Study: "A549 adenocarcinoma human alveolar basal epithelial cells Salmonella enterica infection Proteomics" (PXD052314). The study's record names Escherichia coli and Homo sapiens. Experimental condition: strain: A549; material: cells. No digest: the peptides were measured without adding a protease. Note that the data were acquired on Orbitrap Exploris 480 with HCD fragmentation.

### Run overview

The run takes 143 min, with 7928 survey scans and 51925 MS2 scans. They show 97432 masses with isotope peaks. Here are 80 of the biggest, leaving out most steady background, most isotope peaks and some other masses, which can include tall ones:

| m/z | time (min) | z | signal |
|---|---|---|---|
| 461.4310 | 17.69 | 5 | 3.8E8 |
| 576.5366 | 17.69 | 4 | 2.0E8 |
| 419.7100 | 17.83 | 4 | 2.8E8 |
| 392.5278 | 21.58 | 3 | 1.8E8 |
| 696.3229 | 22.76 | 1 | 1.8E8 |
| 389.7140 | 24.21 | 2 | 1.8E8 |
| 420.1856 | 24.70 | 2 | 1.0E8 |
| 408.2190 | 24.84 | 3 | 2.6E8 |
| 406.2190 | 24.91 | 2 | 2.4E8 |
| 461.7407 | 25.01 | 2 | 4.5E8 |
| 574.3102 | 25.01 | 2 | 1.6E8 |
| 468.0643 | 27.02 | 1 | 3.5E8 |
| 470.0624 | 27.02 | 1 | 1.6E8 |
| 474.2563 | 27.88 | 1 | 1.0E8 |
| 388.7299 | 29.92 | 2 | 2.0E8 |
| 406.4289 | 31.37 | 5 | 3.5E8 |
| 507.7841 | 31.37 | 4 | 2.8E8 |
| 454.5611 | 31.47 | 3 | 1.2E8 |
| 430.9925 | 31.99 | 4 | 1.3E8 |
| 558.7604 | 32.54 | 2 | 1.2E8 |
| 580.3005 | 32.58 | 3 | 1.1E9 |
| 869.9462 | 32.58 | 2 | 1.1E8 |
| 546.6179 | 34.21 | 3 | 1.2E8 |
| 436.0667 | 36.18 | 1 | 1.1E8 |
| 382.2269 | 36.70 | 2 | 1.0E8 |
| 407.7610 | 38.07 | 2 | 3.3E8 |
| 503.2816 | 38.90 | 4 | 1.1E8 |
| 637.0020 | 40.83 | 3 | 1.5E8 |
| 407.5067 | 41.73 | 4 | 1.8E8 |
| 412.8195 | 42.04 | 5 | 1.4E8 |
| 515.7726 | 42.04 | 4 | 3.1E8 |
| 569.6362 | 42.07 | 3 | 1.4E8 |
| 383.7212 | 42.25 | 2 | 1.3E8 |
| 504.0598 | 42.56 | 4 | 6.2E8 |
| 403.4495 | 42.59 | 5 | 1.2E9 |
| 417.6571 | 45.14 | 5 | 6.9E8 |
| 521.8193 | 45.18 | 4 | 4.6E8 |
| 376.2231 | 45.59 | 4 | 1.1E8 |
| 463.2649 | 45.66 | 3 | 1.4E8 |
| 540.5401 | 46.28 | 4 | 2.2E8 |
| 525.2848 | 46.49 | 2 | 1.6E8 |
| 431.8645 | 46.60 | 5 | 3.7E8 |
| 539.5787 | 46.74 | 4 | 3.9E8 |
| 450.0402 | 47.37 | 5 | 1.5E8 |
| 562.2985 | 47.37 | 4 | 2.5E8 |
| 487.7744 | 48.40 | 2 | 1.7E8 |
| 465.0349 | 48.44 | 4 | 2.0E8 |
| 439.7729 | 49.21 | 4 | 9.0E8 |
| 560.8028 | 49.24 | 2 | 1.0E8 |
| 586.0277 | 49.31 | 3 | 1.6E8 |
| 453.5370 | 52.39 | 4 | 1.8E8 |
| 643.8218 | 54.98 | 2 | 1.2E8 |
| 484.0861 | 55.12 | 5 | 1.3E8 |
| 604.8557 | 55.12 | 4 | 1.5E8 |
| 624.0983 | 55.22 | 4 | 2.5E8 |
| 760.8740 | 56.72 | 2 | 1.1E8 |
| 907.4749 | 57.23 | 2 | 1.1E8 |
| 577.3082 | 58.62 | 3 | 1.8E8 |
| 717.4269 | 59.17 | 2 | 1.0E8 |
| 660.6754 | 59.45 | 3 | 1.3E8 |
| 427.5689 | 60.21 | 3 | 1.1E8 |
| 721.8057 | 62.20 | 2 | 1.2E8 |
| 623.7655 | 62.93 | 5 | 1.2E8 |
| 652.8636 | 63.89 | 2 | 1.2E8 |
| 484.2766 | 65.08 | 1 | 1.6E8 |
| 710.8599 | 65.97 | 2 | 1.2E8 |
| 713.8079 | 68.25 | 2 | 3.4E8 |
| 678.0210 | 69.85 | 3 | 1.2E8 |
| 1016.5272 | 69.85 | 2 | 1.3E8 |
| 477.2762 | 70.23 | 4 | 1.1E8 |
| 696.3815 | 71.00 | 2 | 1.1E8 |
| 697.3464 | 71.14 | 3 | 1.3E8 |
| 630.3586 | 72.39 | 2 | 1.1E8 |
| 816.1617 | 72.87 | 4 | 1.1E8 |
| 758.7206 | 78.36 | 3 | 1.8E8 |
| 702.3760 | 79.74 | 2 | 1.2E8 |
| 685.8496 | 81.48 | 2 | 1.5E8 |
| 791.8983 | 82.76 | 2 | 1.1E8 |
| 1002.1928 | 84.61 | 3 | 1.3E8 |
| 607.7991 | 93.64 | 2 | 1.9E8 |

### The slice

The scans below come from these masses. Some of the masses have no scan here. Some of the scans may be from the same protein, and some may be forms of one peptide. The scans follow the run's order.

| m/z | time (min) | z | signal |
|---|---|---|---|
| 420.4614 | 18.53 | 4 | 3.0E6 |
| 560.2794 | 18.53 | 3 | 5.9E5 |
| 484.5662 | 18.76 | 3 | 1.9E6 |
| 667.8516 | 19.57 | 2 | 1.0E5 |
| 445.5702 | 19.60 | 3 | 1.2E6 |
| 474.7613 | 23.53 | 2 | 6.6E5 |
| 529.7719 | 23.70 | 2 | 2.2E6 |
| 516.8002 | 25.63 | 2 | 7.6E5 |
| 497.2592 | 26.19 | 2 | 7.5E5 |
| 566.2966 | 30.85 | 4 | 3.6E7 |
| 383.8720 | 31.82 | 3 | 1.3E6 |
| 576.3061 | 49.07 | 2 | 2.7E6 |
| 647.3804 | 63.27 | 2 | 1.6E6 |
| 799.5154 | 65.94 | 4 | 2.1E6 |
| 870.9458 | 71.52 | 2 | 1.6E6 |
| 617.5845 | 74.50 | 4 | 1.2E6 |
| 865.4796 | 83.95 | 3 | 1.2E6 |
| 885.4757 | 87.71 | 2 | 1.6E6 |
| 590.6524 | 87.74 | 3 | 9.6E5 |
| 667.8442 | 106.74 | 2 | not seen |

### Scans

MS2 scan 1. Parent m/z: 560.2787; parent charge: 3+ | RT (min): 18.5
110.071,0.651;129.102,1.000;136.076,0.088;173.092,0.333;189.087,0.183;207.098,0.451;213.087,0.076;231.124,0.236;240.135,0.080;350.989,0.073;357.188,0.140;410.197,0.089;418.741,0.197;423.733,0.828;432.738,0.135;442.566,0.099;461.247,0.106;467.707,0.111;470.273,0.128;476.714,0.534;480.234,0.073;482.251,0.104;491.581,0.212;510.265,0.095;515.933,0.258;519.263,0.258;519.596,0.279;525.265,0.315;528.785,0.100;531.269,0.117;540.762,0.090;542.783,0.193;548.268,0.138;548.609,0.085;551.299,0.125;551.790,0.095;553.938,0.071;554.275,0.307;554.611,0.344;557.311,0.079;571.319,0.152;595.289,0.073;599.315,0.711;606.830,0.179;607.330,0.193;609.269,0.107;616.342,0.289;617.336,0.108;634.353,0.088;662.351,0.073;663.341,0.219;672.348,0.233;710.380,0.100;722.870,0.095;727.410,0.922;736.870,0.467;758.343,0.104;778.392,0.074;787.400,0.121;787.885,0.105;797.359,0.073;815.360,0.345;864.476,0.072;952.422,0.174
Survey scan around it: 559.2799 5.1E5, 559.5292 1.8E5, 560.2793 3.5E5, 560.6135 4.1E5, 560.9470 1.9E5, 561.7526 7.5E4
Assigned peaks:
110.071: imm. H
136.076: imm. Y
189.087: y2-H2O+
207.098: y2+
357.188: b3+
423.733: b7-H2O++
432.738: b7++
461.247: b8++
467.707: y8-H2O++
470.273: b4+
476.714: y8++
540.762: y9++
542.783: b9++
554.275: precursor-H2O+++
554.611: precursor-H2O+++ isotope
571.319: a5+
599.315: b5+
606.830: b10++
607.330: b10++ isotope
663.341: b11-H2O++
672.348: b11++
710.380: b6-NH3+
727.410: b6+
736.870: b12++
758.343: y6+
778.392: b13-H2O++
787.400: b13++
797.359: y7-H2O+
815.360: y7+
864.476: b7+
952.422: y8+
Likeliest peptide: RAELEKHGYKMETS (99%)
From: 26S proteasome complex subunit SEM1 (SEM1, P60896)

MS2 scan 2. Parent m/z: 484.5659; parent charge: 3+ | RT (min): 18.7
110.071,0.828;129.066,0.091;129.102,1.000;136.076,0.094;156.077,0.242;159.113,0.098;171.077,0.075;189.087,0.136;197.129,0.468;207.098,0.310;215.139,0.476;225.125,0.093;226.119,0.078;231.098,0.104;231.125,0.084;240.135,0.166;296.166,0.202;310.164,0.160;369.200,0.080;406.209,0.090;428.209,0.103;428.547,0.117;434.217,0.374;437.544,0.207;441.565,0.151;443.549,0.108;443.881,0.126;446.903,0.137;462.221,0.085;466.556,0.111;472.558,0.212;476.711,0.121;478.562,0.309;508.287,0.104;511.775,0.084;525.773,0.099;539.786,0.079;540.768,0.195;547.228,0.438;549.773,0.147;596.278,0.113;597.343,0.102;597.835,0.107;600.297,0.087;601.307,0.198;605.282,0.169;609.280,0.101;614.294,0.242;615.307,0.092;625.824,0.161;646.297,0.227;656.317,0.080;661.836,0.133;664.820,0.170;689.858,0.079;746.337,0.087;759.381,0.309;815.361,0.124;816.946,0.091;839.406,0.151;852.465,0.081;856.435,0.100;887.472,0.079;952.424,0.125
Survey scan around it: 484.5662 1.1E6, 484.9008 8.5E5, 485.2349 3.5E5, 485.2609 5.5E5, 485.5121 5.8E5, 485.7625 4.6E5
Against scan 1, this peptide measures about 227.14 Da lighter. Recurring here: scan 1's y2+, y7+, y8+, y8++ and y9++.
Assigned peaks:
110.071: imm. H
136.076: imm. Y
189.087: y2-H2O+
207.098: y2+
215.139: a2+
225.125: b2-H2O+
310.164: b5-H2O++
476.711: y8++
478.562: precursor-H2O+++
508.287: int LEKH
540.768: y9++
549.773: b9-H2O++
596.278: y10-H2O++
605.282: y10++
614.294: b10-H2O++
661.836: y11++
664.820: b11-H2O++
815.361: y7+
839.406: b7-H2O+
952.424: y8+
Likeliest peptide: ELEKHGYKMETS (99%)
From: 26S proteasome complex subunit SEM1 (SEM1, P60896)

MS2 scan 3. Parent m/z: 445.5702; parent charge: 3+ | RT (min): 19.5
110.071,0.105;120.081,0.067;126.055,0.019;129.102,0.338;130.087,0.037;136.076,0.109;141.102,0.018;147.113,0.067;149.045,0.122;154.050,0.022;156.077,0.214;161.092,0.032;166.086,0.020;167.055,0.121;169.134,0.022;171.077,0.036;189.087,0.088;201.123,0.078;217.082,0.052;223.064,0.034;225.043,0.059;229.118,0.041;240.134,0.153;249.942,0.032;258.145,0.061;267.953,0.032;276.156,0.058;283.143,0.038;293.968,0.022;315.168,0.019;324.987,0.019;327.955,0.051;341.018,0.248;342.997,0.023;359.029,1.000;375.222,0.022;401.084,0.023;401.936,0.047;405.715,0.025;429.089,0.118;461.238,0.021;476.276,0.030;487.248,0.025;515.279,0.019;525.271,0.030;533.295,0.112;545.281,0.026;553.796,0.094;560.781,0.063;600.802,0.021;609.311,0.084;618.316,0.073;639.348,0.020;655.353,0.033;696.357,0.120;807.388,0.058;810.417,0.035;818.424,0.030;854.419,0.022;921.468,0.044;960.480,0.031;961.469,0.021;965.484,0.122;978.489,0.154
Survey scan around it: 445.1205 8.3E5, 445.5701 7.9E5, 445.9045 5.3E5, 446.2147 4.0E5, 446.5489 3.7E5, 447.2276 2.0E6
Assigned peaks:
129.102: y1-H2O+
130.087: y1-NH3+
136.076: imm. Y
147.113: y1+
201.123: a2+
229.118: b2+
258.145: y2-H2O+
276.156: y2+
315.168: int EKG
375.222: y3+
461.238: y8++
476.276: y4+
515.279: y5-H2O+
533.295: y5+
545.281: y10-NH3++
553.796: y10++
609.311: y11-H2O++
618.316: y11++
639.348: b6+
696.357: y6+
807.388: y7-NH3+
921.468: y8+
960.480: b9+
961.469: y9-NH3+
978.489: y9+
Likeliest peptide: VEKGPQYGTVEK (99%)
From: Protein kinase C and casein kinase substrate in neurons protein 2 (PACSIN2, Q9UNF0)

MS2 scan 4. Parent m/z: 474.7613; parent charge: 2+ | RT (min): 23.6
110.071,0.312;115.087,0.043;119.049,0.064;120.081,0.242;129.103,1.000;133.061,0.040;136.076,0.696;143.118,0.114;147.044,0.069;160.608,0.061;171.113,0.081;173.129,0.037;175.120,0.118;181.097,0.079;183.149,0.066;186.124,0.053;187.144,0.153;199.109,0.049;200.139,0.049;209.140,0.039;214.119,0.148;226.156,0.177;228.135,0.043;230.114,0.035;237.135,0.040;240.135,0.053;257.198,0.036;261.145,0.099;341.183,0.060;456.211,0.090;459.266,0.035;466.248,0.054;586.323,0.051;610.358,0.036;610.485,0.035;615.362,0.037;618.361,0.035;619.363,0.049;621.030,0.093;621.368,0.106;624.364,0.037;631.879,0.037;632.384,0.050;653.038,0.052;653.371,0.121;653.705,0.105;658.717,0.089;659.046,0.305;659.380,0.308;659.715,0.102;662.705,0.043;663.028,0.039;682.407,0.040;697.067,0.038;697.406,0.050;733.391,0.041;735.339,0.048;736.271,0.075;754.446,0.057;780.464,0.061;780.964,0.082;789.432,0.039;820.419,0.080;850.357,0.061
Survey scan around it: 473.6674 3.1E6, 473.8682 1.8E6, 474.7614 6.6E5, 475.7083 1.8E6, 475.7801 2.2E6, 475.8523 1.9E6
Assigned peaks:
120.081: imm. F
133.061: y1+
199.109: b2-NH3+
456.211: y4-NH3+
459.266: b4-NH3+
466.248: precursor-NH3++
586.323: y5+
733.391: y6+
820.419: y7+
Likeliest peptide: KSFIPKDN (80%)
From: Four and a half LIM domains protein 2 (FHL2, Q14192), if the peptide is right

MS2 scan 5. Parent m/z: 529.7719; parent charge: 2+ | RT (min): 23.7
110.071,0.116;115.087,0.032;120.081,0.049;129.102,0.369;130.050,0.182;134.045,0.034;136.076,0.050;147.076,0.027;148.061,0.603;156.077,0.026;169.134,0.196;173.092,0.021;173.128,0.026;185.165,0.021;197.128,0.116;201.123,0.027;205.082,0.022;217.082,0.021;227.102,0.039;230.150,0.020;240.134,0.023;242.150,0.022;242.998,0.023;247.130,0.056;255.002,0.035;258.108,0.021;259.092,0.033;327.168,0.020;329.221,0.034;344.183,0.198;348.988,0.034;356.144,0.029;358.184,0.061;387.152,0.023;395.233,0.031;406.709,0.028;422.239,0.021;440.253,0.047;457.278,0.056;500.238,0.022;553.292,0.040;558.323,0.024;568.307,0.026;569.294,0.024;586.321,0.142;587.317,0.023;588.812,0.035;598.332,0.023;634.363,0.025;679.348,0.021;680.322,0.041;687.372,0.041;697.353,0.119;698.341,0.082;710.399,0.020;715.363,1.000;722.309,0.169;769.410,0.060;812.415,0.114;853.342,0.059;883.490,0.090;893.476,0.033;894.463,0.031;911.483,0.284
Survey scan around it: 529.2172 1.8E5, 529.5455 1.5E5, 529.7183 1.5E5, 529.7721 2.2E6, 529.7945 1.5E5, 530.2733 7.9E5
Assigned peaks:
130.050: y1-H2O+
148.061: y1+
169.134: int PV-CO
173.128: int SL-CO
197.128: int PV
201.123: int SL
227.102: int EP
242.150: int LQ
247.130: y2+
258.108: int QE
259.092: int EE
329.221: b3+
344.183: y3+
356.144: int EEP
358.184: b6++
387.152: int QEE
406.709: b7++
440.253: b4-NH3+
457.278: b4+
500.238: int LQEE
558.323: a5+
568.307: b5-H2O+
569.294: b5-NH3+
586.321: b5+
687.372: a6+
697.353: b6-H2O+
698.341: b6-NH3+
715.363: b6+
812.415: b7+
883.490: a8+
893.476: b8-H2O+
894.463: b8-NH3+
911.483: b8+
Likeliest peptide: KSLQEEPVE (99%)
From: Ubiquitin-conjugating enzyme E2 R2 (UBE2R2, Q712K3)

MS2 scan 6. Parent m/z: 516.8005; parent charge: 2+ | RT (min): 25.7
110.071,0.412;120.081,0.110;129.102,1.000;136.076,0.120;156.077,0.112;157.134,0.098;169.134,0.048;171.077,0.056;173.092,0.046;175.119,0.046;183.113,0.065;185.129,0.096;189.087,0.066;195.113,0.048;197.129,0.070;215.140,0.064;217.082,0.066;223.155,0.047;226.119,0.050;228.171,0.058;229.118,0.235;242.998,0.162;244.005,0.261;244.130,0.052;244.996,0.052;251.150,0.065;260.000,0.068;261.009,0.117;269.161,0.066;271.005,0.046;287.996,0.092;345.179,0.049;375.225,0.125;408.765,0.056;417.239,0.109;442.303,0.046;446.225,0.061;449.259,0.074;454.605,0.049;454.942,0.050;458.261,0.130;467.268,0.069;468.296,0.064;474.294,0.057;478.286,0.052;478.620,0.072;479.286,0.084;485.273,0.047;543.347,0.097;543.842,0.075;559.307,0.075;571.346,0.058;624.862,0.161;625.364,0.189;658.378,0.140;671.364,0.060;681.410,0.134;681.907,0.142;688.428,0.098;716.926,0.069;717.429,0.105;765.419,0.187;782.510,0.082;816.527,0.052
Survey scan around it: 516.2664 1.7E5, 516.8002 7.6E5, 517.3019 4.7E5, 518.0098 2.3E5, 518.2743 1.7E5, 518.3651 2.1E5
Assigned peaks:
189.087: a2+
217.082: b2+
229.118: y2-H2O+
345.179: b3+
375.225: y3+
408.765: y7++
446.225: b4+
449.259: b8-H2O++
458.261: b8++
474.294: y4+
559.307: b5+
658.378: b6+
688.428: y6+
816.527: y7+
Likeliest peptide: TDKTLVKEV (99%)
From: Coactosin-like protein (COTL1, Q14019)

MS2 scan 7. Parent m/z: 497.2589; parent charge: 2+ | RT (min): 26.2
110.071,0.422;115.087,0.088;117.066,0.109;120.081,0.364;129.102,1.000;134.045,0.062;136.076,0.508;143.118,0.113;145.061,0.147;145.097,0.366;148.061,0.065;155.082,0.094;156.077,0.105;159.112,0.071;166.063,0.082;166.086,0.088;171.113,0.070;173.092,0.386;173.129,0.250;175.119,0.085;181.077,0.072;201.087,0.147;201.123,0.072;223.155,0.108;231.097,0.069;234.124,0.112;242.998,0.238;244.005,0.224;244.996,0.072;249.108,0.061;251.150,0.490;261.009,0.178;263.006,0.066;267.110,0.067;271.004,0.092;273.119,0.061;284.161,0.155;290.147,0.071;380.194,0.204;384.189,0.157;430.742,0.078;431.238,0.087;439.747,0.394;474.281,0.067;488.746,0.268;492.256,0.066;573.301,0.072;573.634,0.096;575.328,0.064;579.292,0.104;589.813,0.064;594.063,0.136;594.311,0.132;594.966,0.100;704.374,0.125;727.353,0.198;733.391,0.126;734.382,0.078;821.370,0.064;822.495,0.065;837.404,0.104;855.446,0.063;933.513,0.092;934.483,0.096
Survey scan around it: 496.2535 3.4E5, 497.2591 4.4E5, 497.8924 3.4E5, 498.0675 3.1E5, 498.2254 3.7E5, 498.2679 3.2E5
Assigned peaks:
120.081: imm. F
134.045: y1+
273.119: y2-NH3+
290.147: y2+
430.742: b7++
474.281: b4+
488.746: precursor-NH3++
575.328: b5+
704.374: b6+
837.404: y7+
Likeliest peptide: RGFLTERD (90%)
From: Four and a half LIM domains protein 2 (FHL2, Q14192)

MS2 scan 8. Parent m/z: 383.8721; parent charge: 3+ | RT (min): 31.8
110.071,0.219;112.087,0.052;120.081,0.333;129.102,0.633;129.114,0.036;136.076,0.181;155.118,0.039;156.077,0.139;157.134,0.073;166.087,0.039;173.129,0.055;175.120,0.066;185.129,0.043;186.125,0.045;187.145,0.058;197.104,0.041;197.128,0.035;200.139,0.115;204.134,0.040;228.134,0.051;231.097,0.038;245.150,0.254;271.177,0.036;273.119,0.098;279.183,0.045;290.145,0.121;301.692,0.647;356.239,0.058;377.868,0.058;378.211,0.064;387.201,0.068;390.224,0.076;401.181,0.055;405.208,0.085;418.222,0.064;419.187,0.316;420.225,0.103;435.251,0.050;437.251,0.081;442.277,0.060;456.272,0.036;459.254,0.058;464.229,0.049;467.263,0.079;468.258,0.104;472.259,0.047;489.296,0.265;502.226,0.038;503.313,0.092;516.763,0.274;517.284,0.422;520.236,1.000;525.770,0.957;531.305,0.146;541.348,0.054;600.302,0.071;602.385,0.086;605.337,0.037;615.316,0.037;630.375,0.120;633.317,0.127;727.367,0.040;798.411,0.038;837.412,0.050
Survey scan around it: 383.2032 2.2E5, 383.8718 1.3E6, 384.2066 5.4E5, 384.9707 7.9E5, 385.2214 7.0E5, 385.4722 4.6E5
Against scan 7, this peptide measures about 156.09 Da heavier. Recurring here: scan 7's y2+ and y7+. Moved by the same mass: that scan's b4+ to 630.375 (b6+ here).
Assigned peaks:
112.087: imm. R-NH3
120.081: imm. F
129.102: a2+
129.114: imm. R
231.097: int TE
273.119: y2-NH3+
290.145: y2+
377.868: precursor-H2O+++
401.181: y3-H2O+
418.222: int GRGF
419.187: y3+
489.296: a5+
502.226: y4-H2O+
516.763: y9-H2O++
517.284: b5+
520.236: y4+
525.770: y9++
615.316: y5-H2O+
630.375: b6+
633.317: y5+
837.412: y7+
Likeliest peptide: VGRGFLTERD (99%)
From: Four and a half LIM domains protein 2 (FHL2, Q14192)

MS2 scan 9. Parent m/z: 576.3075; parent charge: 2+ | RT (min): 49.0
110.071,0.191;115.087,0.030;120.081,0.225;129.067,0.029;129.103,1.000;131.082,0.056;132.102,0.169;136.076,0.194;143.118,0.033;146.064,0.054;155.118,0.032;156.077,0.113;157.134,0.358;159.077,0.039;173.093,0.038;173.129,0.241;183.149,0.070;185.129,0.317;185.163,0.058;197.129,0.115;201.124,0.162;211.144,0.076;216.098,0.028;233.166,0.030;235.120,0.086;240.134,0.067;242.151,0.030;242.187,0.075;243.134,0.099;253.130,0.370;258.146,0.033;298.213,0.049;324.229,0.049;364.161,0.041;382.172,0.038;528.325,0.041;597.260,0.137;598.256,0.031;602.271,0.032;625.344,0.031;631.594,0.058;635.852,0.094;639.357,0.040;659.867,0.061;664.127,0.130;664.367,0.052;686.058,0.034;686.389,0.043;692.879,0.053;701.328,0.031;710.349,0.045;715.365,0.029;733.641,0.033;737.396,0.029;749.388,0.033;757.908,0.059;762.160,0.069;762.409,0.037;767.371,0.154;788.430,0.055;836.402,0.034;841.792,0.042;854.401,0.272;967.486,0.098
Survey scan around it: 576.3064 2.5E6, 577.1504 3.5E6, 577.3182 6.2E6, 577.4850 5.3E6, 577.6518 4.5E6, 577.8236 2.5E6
Assigned peaks:
110.071: imm. H
156.077: y1+
157.134: a2+
185.129: b2+
235.120: y2-H2O+
240.134: int LSG-H2O
253.130: y2+
258.146: int LSG
298.213: b3+
364.161: y3-H2O+
382.172: y3+
597.260: y5+
710.349: y6+
767.371: y7+
854.401: y8+
967.486: y9+
Likeliest peptide: ALLSGLSQEPH (99%)
From: Gasdermin-D (GSDMD, P57764)

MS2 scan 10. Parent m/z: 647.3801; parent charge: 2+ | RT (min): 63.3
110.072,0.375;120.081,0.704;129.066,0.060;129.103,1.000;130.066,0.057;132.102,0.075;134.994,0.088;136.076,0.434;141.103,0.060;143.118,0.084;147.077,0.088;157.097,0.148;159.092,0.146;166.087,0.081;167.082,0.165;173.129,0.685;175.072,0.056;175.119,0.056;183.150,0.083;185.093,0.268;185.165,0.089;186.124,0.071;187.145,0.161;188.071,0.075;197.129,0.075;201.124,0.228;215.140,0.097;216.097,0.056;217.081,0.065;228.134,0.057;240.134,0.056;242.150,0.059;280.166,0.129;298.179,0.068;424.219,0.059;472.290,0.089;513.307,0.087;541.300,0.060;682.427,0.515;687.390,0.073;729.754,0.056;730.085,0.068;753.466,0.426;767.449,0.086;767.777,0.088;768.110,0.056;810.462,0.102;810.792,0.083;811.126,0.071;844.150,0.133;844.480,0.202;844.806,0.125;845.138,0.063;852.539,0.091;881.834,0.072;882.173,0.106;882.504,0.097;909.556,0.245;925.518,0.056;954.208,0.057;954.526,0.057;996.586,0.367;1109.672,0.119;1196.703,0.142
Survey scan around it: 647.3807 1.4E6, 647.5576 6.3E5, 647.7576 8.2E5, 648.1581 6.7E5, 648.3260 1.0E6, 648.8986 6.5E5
Assigned peaks:
132.102: y1+
157.097: a2+
167.082: b2-H2O+
185.093: b2+
201.124: y2-H2O+
228.134: int GVA
280.166: b3-H2O+
298.179: b3+
424.219: b5-H2O+
472.290: y4+
513.307: a6+
541.300: b6+
682.427: y6+
753.466: y7+
852.539: y8+
909.556: y9+
996.586: y10+
1109.672: y11+
1196.703: y12+
Likeliest peptide: PSLSGVAPLPRSL (99%)
From: Host cell factor 1 (HCFC1, P51610)

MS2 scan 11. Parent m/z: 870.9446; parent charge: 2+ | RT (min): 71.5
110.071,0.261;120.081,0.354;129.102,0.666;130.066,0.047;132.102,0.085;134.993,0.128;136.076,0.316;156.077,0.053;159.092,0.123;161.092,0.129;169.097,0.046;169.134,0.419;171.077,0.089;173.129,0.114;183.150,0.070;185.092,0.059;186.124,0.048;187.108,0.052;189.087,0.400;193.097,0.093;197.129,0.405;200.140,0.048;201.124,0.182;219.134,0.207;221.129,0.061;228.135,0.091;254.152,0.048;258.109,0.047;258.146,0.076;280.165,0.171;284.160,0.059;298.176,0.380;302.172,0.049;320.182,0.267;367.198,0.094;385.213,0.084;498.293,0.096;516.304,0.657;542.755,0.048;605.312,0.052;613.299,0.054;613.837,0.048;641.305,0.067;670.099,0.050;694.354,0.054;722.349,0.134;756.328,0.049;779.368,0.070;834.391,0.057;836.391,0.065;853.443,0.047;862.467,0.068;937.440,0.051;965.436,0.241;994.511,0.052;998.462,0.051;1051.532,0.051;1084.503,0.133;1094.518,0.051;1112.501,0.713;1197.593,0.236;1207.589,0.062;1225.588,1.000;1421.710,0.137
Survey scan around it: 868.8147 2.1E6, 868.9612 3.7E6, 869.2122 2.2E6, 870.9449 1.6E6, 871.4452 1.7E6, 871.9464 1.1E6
Assigned peaks:
110.071: imm. H
120.081: imm. F
132.102: y1+
161.092: int TS-CO
169.134: int PV-CO
171.077: int TS-H2O
189.087: int TS
197.129: int PV
200.140: a2+
201.124: y2-H2O+
219.134: y2+
228.135: b2+
258.109: int QE
280.165: int PVT-H2O
298.176: int PVT
302.172: y3-H2O+
320.182: y3+
498.293: y5-H2O+
516.304: y5+
613.299: b11++
694.354: a6+
722.349: b6+
779.368: b7+
836.391: b8+
937.440: a9+
965.436: b9+
1084.503: a10+
1112.501: b10+
1197.593: a11+
1225.588: b11+
1421.710: b13+
Likeliest peptide: VQELDHGGEFIPVTSL (99%)
From: Gasdermin-D (GSDMD, P57764)

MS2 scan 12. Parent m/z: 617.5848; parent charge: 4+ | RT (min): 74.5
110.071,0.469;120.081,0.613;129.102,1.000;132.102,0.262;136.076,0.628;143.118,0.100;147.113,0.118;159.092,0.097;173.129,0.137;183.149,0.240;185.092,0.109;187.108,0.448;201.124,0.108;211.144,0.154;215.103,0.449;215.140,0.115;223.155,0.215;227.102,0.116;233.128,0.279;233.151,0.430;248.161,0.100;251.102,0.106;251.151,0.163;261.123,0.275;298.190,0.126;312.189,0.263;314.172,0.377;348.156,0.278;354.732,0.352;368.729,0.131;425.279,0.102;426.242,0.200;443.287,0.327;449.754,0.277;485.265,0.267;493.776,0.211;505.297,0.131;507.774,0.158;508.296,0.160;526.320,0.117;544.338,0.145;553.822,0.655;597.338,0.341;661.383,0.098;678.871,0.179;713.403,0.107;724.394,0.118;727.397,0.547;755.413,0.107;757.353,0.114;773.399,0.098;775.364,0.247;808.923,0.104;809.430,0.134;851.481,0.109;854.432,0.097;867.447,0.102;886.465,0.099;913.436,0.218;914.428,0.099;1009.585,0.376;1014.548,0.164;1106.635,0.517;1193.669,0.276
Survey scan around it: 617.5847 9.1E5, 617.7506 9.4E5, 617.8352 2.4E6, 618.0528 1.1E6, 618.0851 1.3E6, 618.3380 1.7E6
Assigned peaks:
110.071: imm. H
120.081: imm. F
129.102: y1-H2O+
136.076: imm. Y
147.113: y1+
183.149: int PI-CO
185.092: int SP
211.144: int PI
215.140: int LT
223.155: a2+
233.128: int YP-CO
248.161: y2+
251.102: int YS
251.151: b2+
261.123: int YP
312.189: b5++
348.156: int PYS
368.729: b6++
426.242: b7++
485.265: y12+++
505.297: y8++
507.774: b8++
526.320: b4+
553.822: y9++
597.338: y10++
678.871: y11++
727.397: y12++
808.923: y13++
809.430: y13++ isotope
851.481: b7+
1009.585: y8+
1014.548: b8+
1106.635: y9+
1193.669: y10+
Likeliest peptide: HIKFPIDYPYSPPTFRFLTK (99%)
From: Ubiquitin-conjugating enzyme E2 R2 (UBE2R2, Q712K3)

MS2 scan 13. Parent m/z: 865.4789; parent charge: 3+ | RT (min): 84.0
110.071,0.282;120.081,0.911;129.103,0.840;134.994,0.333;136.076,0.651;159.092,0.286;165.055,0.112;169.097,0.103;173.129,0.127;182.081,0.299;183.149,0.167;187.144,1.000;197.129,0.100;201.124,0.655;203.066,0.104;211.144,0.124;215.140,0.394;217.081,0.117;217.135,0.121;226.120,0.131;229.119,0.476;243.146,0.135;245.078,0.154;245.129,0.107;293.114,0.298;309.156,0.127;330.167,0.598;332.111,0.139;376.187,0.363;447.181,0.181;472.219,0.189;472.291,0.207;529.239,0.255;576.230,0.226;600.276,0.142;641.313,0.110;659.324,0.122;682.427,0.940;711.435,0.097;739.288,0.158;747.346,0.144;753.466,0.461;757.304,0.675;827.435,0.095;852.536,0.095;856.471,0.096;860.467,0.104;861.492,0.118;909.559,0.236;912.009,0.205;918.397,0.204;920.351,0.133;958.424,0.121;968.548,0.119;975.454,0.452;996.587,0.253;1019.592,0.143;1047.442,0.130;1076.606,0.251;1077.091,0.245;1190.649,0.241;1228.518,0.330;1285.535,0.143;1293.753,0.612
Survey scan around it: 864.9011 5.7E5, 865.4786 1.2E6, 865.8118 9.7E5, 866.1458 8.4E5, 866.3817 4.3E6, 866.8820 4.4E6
Compared with scan 10, the neutral mass is about 1300.67 Da heavier. Shared peaks include that scan's y4+, y6+, y7+, y8+, y9+ and y10+.
Assigned peaks:
159.092: imm. W
169.097: int AP
183.149: int PL-CO
187.144: a2+
197.129: b2-H2O+
201.124: y2-H2O+
211.144: int PL
215.140: b2+
217.081: int DT
243.146: int NK
330.167: b3+
472.291: y4+
641.313: b6-H2O+
659.324: b6+
682.427: y6+
711.435: y14++
753.466: y7+
852.536: y8+
861.492: y16++
909.559: y9+
912.009: y17++
968.548: y18++
996.587: y10+
1076.606: y20++
1190.649: y22++
1293.753: y13+
Likeliest peptide: TLDIDTLTWNKPSLSGVAPLPRSL (99%)
From: Host cell factor 1 (HCFC1, P51610)
Further peaks fit a co-eluting peptide: DIFAGPPNYPFSDEY, charge 2, m/z 866.38; its peaks: y1+ 182.081, b2+ 229.119, b3+ 376.187, y6+ 757.304, b9+ 975.454, y10+ 1228.518, y11+ 1285.535

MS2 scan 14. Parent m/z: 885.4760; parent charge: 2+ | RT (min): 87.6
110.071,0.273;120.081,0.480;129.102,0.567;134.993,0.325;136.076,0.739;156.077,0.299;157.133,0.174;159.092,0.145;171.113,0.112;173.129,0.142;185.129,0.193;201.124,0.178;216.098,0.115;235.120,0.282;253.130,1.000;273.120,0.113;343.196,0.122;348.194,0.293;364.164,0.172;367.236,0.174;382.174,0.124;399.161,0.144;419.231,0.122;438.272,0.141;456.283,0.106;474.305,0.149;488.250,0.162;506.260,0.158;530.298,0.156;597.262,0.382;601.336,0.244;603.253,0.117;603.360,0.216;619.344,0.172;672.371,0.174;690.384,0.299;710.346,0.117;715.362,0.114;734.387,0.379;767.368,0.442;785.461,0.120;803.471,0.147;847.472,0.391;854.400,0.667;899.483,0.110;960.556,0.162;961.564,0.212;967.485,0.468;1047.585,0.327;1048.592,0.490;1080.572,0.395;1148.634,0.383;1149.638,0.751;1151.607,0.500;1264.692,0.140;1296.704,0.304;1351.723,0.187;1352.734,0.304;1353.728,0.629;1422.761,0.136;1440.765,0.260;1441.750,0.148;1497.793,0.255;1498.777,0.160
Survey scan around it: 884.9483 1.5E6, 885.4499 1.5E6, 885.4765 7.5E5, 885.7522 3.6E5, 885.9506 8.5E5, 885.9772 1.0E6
Compared with scan 9, this peptide measures about 618.34 Da heavier. The peaks in common include scan 9's y1+, y2+, y3+, y5+, y6+, y7+, y8+ and y9+.
Assigned peaks:
110.071: imm. H
136.076: imm. Y
156.077: y1+
157.133: a2+
171.113: int GL
173.129: int SL-CO
185.129: b2+
201.124: int SL
216.098: int SQ
235.120: y2-H2O+
253.130: y2+
343.196: int ASLA
348.194: b3+
364.164: y3-H2O+
382.174: y3+
419.231: b4+
488.250: b5-H2O+
506.260: b5+
597.262: y5+
601.336: b6-H2O+
619.344: b6+
672.371: b7-H2O+
690.384: b7+
710.346: y6+
767.368: y7+
785.461: b8-H2O+
803.471: b8+
854.400: y8+
967.485: y9+
1080.572: y10+
1151.607: y11+
1264.692: y12+
1351.723: y13+
1422.761: y14+
Likeliest peptide: ALYASLALLSGLSQEPH (99%)
From: Gasdermin-D (GSDMD, P57764)
Further peaks fit a co-eluting peptide: GGGTGSGFTSLLMERLSV, charge 2, m/z 884.95; its peaks: b4+ 273.120, y4+ 474.305, y6+ 734.387, y7+ 847.472, y8+ 960.556, y9+ 1047.585, y10+ 1148.634, y12+ 1352.734

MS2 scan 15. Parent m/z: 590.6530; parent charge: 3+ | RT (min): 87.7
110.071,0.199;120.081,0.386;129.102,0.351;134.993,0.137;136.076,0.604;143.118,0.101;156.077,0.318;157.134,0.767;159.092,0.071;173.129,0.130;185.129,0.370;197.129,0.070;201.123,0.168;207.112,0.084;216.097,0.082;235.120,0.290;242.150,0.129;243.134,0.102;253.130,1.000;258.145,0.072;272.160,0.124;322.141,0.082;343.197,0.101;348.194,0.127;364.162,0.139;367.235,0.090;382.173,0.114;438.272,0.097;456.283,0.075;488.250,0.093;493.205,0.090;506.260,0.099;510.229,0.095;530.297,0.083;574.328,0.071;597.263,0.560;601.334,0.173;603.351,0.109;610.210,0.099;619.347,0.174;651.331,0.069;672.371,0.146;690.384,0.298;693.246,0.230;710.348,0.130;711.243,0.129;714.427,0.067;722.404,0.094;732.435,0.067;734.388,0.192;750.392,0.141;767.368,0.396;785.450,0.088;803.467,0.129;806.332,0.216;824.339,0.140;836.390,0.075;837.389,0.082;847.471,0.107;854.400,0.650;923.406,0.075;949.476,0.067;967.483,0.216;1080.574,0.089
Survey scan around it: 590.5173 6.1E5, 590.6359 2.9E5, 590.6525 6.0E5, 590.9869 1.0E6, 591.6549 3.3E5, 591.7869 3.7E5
The same neutral mass as scan 14, at another charge and at about the same time. Shared peaks include scan 14's y2+, y3+, y5+, y6+, y7+, y8+, y9+ and y10+.
Assigned peaks:
110.071: imm. H
136.076: imm. Y
156.077: y1+
157.134: a2+
173.129: int SL-CO
185.129: b2+
201.123: int SL
216.097: int SQ
235.120: y2-H2O+
253.130: y2+
258.145: int LSG
272.160: int ASL
322.141: int YAS
343.197: int ASLA
348.194: b3+
364.162: y3-H2O+
382.173: y3+
488.250: b5-H2O+
493.205: y4-NH3+
506.260: b5+
510.229: y4+
597.263: y5+
601.334: b6-H2O+
619.347: b6+
672.371: b7-H2O+
690.384: b7+
710.348: y6+
767.368: y7+
785.450: b8-H2O+
803.467: b8+
836.390: y8-H2O+
854.400: y8+
949.476: y9-H2O+
967.483: y9+
1080.574: y10+
Likeliest peptide: ALYASLALLSGLSQEPH (99%)
From: Gasdermin-D (GSDMD, P57764)

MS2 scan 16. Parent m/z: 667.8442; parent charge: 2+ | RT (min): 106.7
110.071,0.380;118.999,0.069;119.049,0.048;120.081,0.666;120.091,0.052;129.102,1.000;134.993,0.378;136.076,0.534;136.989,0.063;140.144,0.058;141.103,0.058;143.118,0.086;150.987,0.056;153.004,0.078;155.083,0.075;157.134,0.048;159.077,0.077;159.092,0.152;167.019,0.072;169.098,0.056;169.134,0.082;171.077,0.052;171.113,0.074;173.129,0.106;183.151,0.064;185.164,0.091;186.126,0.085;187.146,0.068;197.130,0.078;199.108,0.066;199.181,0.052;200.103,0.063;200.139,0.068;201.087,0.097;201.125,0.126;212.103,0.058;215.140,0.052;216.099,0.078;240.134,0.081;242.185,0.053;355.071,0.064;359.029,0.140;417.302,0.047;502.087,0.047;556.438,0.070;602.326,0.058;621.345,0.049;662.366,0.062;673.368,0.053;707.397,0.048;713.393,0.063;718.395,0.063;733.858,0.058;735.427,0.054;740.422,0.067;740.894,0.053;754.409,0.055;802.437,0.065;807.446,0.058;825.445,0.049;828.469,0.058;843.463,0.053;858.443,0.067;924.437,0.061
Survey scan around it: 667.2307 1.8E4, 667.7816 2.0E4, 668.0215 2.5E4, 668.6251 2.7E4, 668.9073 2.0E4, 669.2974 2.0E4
Assigned peaks: no assignments
Likeliest peptide: no reliable match

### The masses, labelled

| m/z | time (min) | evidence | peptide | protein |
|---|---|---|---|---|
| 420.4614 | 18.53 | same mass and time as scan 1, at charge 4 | RAELEKHGYKMETS | SEM1 |
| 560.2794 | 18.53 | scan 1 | RAELEKHGYKMETS | SEM1 |
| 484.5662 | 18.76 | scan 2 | ELEKHGYKMETS | SEM1 |
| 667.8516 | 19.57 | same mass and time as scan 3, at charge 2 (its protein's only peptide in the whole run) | VEKGPQYGTVEK | PACSIN2 (rests on one peptide) |
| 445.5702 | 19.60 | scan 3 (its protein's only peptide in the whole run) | VEKGPQYGTVEK | PACSIN2 (rests on one peptide) |
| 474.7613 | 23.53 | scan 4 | KSFIPKDN (uncertain) | FHL2, if the peptide is right |
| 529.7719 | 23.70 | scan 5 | KSLQEEPVE | UBE2R2 |
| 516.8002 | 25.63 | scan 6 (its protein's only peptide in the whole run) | TDKTLVKEV | COTL1 (rests on one peptide) |
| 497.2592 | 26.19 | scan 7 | RGFLTERD | FHL2 |
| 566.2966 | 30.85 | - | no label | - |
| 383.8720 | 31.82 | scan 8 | VGRGFLTERD | FHL2 |
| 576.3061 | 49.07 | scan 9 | ALLSGLSQEPH | GSDMD |
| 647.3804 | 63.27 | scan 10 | PSLSGVAPLPRSL | HCFC1 |
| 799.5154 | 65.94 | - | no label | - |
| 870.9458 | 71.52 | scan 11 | VQELDHGGEFIPVTSL | GSDMD |
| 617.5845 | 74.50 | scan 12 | HIKFPIDYPYSPPTFRFLTK | UBE2R2 |
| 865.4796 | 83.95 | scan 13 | TLDIDTLTWNKPSLSGVAPLPRSL | HCFC1 |
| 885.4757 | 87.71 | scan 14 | ALYASLALLSGLSQEPH | GSDMD |
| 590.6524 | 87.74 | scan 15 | ALYASLALLSGLSQEPH | GSDMD |
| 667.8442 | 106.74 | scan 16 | no label | - |

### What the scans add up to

- Scans 1 and 2: 2 peptides of 26S proteasome complex subunit SEM1 (SEM1, P60896). These scans cover residues 57-70 of its 70 residues.
- Scans 5 and 12: 2 peptides of Ubiquitin-conjugating enzyme E2 R2 (UBE2R2, Q712K3). These scans cover residues 18-26 and 61-80 of its 238 residues.
- Scans 7 and 8: 2 peptides of Four and a half LIM domains protein 2 (FHL2, Q14192). These scans cover residues 259-268 of its 279 residues. Scan 4 may belong here too.
- Scans 9, 11, 14 and 15: 3 peptides of Gasdermin-D (GSDMD, P57764). These scans cover residues 13-28 and 468-484 of its 484 residues.
- Scans 10 and 13: 2 peptides of Host cell factor 1 (HCFC1, P51610). These scans cover residues 234-257 of its 2035 residues.